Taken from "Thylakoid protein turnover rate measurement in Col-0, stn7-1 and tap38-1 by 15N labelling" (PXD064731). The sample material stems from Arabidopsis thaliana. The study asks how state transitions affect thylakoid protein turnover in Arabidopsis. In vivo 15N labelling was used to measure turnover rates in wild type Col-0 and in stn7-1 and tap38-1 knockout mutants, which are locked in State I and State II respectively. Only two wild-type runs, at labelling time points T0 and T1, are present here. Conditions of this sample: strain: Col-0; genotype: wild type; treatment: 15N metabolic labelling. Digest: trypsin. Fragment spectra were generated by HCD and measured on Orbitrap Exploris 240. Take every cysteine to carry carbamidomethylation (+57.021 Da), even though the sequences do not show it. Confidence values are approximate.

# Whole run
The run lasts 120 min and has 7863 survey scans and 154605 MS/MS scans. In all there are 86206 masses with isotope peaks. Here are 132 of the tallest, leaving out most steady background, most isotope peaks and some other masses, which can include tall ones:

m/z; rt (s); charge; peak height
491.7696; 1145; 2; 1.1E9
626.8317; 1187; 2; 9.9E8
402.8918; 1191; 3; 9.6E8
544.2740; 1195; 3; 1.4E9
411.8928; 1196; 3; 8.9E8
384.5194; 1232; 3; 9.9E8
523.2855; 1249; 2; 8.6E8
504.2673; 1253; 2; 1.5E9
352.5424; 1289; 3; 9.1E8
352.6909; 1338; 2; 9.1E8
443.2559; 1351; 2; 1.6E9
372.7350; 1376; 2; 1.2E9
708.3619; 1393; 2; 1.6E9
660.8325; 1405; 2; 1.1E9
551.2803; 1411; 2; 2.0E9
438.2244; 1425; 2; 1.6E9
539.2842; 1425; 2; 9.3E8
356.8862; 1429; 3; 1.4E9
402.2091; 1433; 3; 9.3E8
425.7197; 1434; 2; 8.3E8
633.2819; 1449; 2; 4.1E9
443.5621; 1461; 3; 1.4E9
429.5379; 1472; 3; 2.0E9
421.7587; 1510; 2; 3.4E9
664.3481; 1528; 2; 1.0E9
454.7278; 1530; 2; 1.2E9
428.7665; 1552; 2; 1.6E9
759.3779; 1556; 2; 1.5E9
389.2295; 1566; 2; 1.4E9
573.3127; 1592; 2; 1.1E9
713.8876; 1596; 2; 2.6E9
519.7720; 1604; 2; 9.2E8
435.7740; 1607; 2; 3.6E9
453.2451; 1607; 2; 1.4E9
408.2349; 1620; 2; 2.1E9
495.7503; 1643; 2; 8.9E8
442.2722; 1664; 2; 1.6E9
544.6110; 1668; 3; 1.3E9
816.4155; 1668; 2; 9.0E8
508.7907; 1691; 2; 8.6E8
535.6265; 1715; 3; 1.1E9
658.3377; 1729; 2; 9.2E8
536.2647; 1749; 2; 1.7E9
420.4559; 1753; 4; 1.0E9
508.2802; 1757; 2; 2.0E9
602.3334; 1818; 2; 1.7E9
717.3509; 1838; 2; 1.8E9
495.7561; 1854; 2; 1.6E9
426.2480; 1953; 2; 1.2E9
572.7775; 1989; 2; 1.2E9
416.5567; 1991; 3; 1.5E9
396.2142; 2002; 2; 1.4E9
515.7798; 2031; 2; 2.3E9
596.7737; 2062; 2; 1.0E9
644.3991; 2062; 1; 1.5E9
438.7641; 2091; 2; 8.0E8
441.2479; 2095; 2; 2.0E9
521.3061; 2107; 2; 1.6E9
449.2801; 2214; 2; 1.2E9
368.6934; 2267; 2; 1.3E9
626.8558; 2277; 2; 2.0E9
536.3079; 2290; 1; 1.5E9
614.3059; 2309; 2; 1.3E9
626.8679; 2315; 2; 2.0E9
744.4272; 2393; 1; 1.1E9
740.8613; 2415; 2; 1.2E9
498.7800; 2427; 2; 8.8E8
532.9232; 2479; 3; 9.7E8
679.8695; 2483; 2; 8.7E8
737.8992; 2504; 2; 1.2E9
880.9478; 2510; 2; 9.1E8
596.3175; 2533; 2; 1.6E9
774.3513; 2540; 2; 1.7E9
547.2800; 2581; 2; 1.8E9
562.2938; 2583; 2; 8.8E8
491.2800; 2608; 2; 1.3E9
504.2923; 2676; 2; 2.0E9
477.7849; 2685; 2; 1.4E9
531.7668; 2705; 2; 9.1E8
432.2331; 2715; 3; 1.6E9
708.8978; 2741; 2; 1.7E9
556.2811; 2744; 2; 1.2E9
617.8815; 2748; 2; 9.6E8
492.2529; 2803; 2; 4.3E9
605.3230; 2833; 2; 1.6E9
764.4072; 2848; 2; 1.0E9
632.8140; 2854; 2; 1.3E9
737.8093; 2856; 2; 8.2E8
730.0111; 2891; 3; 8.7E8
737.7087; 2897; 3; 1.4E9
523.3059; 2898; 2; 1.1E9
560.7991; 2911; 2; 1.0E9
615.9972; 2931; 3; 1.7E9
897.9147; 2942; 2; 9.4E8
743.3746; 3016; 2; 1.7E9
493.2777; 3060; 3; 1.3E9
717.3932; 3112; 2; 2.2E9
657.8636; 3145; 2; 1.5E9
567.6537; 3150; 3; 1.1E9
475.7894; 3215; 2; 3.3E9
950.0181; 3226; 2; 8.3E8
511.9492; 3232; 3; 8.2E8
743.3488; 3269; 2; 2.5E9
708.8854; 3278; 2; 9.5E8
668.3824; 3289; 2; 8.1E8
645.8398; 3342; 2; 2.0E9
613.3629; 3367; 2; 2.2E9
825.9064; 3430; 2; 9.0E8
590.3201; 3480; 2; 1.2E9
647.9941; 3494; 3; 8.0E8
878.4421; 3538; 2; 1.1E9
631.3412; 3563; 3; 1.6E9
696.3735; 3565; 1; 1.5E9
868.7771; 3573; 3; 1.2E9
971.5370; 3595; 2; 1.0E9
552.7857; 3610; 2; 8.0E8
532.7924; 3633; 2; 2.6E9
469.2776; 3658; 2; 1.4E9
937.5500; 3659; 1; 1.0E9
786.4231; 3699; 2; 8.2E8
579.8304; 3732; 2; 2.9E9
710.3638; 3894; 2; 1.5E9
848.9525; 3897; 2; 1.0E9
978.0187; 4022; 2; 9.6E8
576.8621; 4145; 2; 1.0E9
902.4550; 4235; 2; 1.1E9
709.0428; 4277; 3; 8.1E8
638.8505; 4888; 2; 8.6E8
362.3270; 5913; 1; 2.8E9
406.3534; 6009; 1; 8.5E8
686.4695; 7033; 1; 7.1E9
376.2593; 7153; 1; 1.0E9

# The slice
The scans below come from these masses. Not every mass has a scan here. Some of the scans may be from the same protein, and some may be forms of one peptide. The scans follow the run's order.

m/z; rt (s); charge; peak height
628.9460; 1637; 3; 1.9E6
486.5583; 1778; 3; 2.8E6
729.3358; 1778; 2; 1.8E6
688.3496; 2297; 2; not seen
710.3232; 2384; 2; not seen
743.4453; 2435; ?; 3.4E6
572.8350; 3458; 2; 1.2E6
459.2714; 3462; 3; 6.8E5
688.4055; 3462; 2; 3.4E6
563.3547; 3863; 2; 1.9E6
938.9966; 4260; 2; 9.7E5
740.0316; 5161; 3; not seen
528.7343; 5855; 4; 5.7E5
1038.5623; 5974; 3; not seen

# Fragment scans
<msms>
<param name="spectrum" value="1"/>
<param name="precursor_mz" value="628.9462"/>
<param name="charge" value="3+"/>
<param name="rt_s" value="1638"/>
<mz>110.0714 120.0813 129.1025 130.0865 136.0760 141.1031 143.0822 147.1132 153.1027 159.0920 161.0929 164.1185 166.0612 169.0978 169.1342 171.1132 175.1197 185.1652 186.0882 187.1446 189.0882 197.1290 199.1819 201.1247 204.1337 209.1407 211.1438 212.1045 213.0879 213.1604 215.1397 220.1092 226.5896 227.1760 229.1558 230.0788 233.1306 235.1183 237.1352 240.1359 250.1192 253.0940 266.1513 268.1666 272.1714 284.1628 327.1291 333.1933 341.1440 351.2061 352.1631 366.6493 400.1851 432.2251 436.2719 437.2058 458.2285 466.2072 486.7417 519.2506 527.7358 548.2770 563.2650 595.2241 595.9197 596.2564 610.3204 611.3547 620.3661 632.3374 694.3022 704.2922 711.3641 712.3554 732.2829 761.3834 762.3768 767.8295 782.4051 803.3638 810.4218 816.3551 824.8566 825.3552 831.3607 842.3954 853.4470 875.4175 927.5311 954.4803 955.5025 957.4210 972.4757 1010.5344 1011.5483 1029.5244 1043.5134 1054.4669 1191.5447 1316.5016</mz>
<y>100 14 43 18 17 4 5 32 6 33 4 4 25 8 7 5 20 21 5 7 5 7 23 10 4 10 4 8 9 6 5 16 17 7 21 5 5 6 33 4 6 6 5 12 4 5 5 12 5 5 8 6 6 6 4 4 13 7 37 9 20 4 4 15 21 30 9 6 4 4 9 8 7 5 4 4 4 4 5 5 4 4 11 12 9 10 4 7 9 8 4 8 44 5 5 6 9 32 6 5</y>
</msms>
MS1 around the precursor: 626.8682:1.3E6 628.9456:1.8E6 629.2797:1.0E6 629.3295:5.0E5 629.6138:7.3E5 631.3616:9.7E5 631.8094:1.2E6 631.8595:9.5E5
Ranking:
* VHDNPMHPDMYSQWK - almost certain
From: Fructokinase-like 1, chloroplastic (FLN1, Q9M394)
Assignments:
ion	m/z
imm(H)	110.0714
y1-H2O	129.1025
imm(W)	159.0920
b2	237.1352
y1	147.1132
y8	1054.4669
y9^2	596.2564
y14^3	595.9197
y8^2	527.7358
y1-NH3	130.0865
imm(Y)	136.0760
y6-NH3	825.3552
y2	333.1933
y13^2	824.8566
y6	842.3954
a2	209.1407
b6	694.3022
b7	831.3607
y7	957.4210
b3	352.1631
b4	466.2072
y9	1191.5447
a7	803.3638
internal DNP	327.1291
y4	548.2770
b5	563.2650

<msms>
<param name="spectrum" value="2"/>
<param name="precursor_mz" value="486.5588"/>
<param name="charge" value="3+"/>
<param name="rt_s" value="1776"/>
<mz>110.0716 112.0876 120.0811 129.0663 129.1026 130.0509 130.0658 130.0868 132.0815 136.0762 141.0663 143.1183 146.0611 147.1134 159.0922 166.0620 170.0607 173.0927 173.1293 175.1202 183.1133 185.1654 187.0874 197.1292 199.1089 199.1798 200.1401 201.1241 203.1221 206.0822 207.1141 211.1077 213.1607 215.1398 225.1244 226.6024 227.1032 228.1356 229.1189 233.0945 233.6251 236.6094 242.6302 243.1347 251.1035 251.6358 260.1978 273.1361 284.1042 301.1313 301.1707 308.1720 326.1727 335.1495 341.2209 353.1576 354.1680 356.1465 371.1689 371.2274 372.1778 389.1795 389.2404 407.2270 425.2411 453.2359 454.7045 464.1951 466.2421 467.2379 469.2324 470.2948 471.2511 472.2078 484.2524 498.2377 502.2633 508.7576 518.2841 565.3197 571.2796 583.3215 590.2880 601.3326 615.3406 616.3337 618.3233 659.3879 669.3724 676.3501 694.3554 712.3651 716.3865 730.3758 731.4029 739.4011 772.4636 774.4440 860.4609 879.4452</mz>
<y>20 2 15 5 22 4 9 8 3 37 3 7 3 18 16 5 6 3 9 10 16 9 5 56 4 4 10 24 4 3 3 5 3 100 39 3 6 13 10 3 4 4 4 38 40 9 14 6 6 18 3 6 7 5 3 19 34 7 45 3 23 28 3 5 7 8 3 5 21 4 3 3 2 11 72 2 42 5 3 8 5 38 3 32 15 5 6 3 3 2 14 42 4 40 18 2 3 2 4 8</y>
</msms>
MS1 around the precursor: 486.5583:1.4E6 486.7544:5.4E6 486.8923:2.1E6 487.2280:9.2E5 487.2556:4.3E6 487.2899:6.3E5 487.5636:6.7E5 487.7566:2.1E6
Ranking:
* DYYHYTPEEIK - highly likely
From: Fructokinase-like 1, chloroplastic (FLN1, Q9M394)
Assignments:
ion	m/z
a2	251.1035
imm(Y)	136.0762
y1-H2O	129.1026
imm(H)	110.0716
y1	147.1134
y5	615.3406
y2	260.1978
y1-NH3	130.0868
y7	879.4452
y5^2	308.1720
y8^2	508.7576
y6	716.3865
y3-H2O	371.2274
y9^2	590.2880
y4	518.2841
y3	389.2404

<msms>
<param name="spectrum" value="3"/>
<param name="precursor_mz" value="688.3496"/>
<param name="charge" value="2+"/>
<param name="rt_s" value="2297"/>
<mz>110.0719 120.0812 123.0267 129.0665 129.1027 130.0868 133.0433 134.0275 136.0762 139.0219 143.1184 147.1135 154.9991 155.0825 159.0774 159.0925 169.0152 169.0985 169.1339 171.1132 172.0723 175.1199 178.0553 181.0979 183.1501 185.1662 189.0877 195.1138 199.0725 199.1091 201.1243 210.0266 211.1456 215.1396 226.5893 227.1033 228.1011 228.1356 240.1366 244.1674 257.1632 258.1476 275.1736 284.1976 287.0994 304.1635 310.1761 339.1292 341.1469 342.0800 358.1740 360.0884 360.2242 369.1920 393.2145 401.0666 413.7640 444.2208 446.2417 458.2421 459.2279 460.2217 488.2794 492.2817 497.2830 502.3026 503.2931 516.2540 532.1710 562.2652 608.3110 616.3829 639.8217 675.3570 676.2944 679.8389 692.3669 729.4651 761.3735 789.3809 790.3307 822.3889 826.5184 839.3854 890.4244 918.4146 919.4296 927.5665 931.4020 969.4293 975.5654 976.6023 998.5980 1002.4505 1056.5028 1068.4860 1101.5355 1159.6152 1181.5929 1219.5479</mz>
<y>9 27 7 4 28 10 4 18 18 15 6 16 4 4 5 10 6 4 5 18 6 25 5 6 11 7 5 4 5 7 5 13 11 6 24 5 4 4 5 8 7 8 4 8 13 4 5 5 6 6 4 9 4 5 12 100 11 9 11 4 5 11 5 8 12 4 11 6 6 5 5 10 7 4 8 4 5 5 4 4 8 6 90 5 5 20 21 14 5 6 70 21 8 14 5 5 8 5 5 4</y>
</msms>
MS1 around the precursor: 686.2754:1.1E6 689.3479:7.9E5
Ranking:
* PPLVCCFGAVQK - highly likely
From: Fructokinase-like 1, chloroplastic (FLN1, Q9M394)
Assignments:
ion	m/z
y1-H2O	129.1027
imm(F)	120.0812
y1	147.1135
b9	1002.4505
y1-NH3	130.0868
y2-NH3	258.1476
b10	1101.5355
y2-H2O	257.1632
y11^2	639.8217
y8	969.4293
b8	931.4020
y10	1181.5929
y9	1068.4860
imm(C(cam))	133.0433
y2	275.1736
parent-NH3^2	679.8389
b2	195.1138
y5	502.3026

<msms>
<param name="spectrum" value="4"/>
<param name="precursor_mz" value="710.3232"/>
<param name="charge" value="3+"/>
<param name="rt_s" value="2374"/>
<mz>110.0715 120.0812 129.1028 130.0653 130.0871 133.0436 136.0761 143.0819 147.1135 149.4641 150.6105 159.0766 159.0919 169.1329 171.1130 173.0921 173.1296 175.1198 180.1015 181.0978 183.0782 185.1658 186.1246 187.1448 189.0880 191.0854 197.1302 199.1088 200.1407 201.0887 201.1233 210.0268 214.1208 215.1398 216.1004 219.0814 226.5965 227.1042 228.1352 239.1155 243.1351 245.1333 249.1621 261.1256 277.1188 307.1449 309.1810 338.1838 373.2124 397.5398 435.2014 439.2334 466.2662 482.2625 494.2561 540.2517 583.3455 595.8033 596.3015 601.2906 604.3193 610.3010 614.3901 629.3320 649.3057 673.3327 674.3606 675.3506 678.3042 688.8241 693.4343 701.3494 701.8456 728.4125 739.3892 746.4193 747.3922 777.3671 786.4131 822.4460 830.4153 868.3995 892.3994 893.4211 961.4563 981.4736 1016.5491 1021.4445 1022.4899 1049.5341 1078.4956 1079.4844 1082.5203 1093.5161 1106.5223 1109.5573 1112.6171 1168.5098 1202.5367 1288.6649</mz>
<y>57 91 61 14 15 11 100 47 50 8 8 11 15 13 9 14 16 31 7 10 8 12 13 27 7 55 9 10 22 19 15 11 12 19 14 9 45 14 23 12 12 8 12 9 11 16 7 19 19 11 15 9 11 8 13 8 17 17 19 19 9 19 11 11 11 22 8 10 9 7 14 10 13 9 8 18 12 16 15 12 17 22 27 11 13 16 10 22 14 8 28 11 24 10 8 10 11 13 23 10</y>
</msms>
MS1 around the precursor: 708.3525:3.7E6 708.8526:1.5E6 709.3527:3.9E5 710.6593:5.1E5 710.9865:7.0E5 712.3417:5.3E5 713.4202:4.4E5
Ranking:
* KLTTCPEMFEDQDVMER - almost certain
From: Fructokinase-like 1, chloroplastic (FLN1, Q9M394)
Assignments:
ion	m/z
imm(F)	120.0812
y1	175.1198
y7	892.3994
y8	1021.4445
b7	830.4153
y6	777.3671
y3	435.2014
b8	961.4563
y9	1168.5098
y5	649.3057
imm(C(cam))	133.0436
b5	604.3193

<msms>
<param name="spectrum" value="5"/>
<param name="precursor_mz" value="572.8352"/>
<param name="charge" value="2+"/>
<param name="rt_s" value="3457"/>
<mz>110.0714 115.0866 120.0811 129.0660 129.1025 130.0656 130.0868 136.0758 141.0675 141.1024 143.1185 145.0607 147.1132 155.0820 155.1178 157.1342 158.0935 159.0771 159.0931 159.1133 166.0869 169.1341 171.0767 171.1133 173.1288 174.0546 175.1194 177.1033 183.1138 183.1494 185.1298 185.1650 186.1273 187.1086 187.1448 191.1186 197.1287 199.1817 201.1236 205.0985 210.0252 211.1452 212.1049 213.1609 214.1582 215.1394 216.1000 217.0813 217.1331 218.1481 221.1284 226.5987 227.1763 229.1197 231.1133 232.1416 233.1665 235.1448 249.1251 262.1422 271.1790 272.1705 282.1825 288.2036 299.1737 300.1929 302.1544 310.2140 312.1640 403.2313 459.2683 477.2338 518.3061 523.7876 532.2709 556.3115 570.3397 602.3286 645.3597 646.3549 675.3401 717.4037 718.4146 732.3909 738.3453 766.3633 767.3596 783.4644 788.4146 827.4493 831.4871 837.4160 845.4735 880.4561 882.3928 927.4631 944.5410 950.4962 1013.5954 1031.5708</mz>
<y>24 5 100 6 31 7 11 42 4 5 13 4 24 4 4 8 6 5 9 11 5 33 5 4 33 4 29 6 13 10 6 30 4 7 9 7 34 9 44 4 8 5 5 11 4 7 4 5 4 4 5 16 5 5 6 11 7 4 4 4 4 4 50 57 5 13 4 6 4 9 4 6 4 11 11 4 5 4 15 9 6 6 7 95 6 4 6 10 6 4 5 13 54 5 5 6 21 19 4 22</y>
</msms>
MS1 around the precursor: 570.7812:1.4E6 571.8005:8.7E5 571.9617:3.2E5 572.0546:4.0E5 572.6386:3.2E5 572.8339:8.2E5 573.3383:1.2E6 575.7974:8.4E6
Ranking:
* LSVLSLEDLR - almost certain
From: EMB2765 (AXX17_At2g35650, A0A178VV92)
Assignments:
ion	m/z
y6	732.3909
y2	288.2036
y7	845.4735
b3-H2O	282.1825
b2	201.1236
a2	173.1288
y1	175.1194
y9	1031.5708
y8	944.5410
y5	645.3597
b3	300.1929
b2-H2O	183.1138
y4	532.2709
y3	403.2313
y1-NH3	158.0935
y2-NH3	271.1790

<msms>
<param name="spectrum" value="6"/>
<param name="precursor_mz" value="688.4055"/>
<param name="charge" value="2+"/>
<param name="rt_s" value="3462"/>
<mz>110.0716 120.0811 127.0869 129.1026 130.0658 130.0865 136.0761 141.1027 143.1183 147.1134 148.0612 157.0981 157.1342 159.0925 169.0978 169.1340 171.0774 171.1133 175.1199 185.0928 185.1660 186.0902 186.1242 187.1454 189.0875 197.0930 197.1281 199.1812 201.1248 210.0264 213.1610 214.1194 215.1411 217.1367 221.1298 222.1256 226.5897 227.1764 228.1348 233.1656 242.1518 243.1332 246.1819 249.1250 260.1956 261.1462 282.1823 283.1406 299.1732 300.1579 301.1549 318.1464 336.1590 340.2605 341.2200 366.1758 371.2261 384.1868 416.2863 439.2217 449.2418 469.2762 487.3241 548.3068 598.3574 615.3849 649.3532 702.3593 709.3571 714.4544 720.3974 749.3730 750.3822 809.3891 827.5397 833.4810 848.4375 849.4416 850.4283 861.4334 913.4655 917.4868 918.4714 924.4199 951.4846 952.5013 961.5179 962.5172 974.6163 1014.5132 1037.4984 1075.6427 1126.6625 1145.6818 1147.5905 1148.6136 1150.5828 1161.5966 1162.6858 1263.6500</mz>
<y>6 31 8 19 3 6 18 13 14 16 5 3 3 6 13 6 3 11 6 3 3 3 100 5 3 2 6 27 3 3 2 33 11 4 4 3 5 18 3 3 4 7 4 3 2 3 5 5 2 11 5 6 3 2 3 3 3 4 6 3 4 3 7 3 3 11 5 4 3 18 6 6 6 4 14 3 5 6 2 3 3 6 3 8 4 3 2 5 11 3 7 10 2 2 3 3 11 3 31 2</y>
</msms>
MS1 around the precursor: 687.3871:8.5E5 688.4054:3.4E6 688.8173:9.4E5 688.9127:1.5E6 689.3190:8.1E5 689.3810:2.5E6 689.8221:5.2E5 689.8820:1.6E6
Ranking:
* NVSTFLVQAGLVK - almost certain
From: Protein translation factor SUI1 homolog 1 (At4g27130, P41568) (or a close relative)
Assignments:
ion	m/z
a2	186.1242
b2	214.1194
imm(F)	120.0811
y11	1162.6858
y1-H2O	129.1026
y7	714.4544
y1	147.1134
y8	827.5397
y6	615.3849
y9	974.6163
y5	487.3241
y4	416.2863
internal STF-H2O	318.1464
y1-NH3	130.0865
b3	301.1549
b3-H2O	283.1406
b4-H2O	384.1868
internal STFL	449.2418
y2	246.1819
internal AGL	242.1518
internal TF-CO	221.1298
internal TF	249.1250
y6-NH3	598.3574
internal VQ	228.1348
internal LV-CO	185.1660
internal LVQ	341.2200
internal ST	189.0875
internal STF	336.1590
internal ST-H2O	171.0774
b2-NH3	197.0930
internal VQA	299.1732
internal LV	213.1610
Likely co-fragmented peptide: GLELLVSEGESIK (2+, m/z 687.38): b2 171.1133, y2 260.1956, b3 300.1579, y7 749.3730, y8 848.4375, y9 961.5179

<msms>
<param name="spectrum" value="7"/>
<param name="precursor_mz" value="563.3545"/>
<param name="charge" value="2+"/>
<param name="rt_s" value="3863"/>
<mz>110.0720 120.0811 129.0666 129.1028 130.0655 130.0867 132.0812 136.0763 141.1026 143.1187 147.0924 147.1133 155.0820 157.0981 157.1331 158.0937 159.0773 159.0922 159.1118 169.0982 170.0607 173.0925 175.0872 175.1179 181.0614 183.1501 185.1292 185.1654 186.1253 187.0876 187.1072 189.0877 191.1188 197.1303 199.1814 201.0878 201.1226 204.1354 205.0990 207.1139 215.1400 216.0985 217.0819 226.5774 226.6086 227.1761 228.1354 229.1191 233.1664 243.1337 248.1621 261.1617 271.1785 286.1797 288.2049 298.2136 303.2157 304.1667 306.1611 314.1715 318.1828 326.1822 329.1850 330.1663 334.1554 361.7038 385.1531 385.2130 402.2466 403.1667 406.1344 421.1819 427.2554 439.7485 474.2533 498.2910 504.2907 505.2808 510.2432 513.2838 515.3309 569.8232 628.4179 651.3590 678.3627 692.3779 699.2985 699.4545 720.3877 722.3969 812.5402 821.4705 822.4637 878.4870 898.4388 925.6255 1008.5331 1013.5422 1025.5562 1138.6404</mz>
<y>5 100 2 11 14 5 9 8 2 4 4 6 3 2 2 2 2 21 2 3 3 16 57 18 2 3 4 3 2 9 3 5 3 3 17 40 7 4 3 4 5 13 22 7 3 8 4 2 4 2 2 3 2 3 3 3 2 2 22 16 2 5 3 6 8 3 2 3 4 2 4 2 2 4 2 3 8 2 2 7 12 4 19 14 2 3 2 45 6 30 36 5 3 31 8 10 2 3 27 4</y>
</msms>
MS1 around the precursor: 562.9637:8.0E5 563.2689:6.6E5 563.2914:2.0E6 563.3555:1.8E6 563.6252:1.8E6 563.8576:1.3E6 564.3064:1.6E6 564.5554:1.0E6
Ranking:
* AEILALINLR - almost certain
From: Trihelix transcription factor GTL1 (GTL1, Q9C882)
Assignments:
ion	m/z
y6	699.4545
b2	201.0878
y7	812.5402
y5	628.4179
y1	175.1179
b3	314.1715
a2	173.0925
y4	515.3309
y8	925.6255
b8-NH3	821.4705
y3	402.2466
internal ILA	298.2136
a3	286.1797
y3-NH3	385.2130
y2	288.2049
b5	498.2910
y1-NH3	158.0937
y2-NH3	271.1785
b4	427.2554
Likely co-fragmented peptide: FWSQIFGVAFSNKR (3+, m/z 562.96): y2 303.2157, b2 334.1554, y4 504.2907, y5 651.3590, y6 722.3969, y8 878.4870, y9 1025.5562, y10 1138.6404

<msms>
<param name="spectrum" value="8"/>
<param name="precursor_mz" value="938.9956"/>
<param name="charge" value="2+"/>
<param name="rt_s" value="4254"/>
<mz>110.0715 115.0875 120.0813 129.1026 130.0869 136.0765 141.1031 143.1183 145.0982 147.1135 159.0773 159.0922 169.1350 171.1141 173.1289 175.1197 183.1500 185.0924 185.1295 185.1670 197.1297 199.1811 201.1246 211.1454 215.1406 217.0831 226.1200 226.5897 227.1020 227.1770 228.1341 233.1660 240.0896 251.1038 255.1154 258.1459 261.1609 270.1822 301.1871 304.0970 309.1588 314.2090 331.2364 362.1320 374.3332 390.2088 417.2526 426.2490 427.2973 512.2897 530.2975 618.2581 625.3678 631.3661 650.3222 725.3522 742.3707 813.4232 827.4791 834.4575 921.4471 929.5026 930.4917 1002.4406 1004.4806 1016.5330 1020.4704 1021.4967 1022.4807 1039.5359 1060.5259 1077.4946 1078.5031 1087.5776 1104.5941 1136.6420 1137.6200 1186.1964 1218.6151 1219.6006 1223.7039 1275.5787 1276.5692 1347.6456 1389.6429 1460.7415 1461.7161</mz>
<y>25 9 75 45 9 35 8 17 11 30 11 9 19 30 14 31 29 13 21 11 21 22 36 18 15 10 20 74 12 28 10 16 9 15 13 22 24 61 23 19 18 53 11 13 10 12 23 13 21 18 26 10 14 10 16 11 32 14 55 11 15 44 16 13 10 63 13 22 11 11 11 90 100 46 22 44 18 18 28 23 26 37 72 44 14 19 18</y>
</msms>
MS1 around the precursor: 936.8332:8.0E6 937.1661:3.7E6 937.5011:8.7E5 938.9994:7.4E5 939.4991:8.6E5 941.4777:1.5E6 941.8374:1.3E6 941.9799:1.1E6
Ranking:
* GLVFIEMASPEEAATALK - almost certain
From: hypothetical protein (AN1_LOCUS17500, A0A654FMW9)
Assignments:
ion	m/z
imm(F)	120.0813
y10	1016.5330
b3	270.1822
y3-NH3	314.2090
y11	1087.5776
y1-H2O	129.1026
y9	929.5026
y13	1347.6456
y1	147.1135
b2	171.1141
y12	1218.6151
b4	417.2526
y14	1460.7415
a2	143.1183
parent-NH3^2	930.4917
y3	331.2364
y1-NH3	130.0869

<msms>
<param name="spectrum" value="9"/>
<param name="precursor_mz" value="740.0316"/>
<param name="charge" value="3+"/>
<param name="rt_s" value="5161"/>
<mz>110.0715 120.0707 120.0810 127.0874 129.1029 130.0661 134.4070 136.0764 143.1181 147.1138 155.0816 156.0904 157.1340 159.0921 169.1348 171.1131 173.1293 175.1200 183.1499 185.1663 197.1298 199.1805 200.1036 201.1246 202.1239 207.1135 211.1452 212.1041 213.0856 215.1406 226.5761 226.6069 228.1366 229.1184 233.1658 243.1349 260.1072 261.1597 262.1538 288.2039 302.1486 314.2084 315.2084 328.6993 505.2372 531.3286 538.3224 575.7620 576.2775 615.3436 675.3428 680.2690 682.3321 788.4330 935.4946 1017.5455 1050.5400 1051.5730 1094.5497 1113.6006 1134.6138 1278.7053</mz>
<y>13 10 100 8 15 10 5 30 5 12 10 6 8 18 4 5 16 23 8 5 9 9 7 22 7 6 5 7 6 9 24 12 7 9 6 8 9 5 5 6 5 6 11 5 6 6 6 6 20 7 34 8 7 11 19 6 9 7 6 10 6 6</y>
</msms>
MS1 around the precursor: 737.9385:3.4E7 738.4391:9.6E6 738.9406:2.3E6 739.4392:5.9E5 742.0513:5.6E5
Ranking:
* VCSFADLGSFAQFIVADQSR - highly likely
From: hypothetical protein (AT9943_LOCUS13791, A0A7G2EVJ2)
Assignments:
ion	m/z
imm(F)	120.0810
y6	675.3428
y1	175.1200
y5	576.2775
y8	935.4946
y7	788.4330
b2	260.1072
b6	680.2690
y4	505.2372
y2	262.1538

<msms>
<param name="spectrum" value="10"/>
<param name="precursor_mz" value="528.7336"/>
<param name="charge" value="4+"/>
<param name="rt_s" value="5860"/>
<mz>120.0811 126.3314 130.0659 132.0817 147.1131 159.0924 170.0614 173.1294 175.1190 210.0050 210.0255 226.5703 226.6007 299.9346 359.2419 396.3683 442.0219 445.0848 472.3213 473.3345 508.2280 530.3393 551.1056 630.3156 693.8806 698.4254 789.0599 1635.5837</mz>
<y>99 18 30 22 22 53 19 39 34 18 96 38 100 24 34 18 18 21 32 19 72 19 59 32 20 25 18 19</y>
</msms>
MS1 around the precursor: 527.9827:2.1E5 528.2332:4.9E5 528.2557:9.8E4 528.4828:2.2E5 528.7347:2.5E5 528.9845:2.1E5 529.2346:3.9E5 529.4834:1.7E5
Ranking: unassigned

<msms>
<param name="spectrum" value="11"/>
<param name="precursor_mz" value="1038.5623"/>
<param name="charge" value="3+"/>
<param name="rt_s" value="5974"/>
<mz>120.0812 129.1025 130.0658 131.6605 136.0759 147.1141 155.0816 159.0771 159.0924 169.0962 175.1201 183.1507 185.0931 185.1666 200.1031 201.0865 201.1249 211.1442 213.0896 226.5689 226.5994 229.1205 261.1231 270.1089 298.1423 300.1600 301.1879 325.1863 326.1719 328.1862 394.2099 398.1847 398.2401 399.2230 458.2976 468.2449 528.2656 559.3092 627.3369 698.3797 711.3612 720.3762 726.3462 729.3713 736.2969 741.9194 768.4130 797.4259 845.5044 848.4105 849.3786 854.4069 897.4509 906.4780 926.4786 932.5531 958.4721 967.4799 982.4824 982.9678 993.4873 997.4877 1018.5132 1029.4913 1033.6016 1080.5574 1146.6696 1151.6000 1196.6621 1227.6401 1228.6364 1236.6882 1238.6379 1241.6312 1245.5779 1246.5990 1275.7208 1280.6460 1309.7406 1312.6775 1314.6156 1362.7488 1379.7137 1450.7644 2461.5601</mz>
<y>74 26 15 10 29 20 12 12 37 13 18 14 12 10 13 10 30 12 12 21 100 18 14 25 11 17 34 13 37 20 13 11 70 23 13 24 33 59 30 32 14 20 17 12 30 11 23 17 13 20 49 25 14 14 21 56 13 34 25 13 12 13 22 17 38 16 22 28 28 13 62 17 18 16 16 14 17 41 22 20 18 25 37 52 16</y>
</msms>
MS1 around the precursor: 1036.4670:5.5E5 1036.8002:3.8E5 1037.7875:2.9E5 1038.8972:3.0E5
Ranking:
* GELSATAVNAPMVAPEVLSELTPYIVLAEK as its M+1 isotope - highly likely
From: D-3-phosphoglycerate dehydrogenase 2, chloroplastic (PGDH2, O04130)
Assignments:
ion	m/z
y8	932.5531
y9	1033.6016
imm(Y)	136.0759
y1-H2O	129.1025
y12	1362.7488
y10	1146.6696
y1	147.1141
b14	1312.6775
b3	300.1600
y11	1275.7208
b13	1241.6312
y2-NH3^2	130.0658
b8-H2O	711.3612
b10-NH3	897.4509
b11-H2O	993.4873
b8	729.3713
a2	159.0771

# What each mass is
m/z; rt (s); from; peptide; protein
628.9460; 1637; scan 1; VHDNPMHPDMYSQWK; FLN1
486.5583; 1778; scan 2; DYYHYTPEEIK; FLN1
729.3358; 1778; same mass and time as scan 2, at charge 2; DYYHYTPEEIK; FLN1
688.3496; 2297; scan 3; PPLVCCFGAVQK; FLN1
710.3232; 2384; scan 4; KLTTCPEMFEDQDVMER; FLN1
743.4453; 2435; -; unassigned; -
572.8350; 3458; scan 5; LSVLSLEDLR; EMB2765 (A0A178VV92)
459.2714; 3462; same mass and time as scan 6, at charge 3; NVSTFLVQAGLVK; At4g27130 (or a close relative)
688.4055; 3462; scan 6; NVSTFLVQAGLVK; At4g27130 (or a close relative)
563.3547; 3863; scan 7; AEILALINLR; GTL1
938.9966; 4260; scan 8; GLVFIEMASPEEAATALK; hypothetical protein (A0A654FMW9)
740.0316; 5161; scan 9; VCSFADLGSFAQFIVADQSR; hypothetical protein (A0A7G2EVJ2)
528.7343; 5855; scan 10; unassigned; -
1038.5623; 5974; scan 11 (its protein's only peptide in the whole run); GELSATAVNAPMVAPEVLSELTPYIVLAEK as its M+1 isotope; PGDH2 (rests on one peptide)

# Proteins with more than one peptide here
- Scans 1, 2, 3 and 4: 4 peptides of Fructokinase-like 1, chloroplastic (FLN1, Q9M394). These scans cover residues 101-112, 120-134, 345-355 and 414-430 of its 471 residues.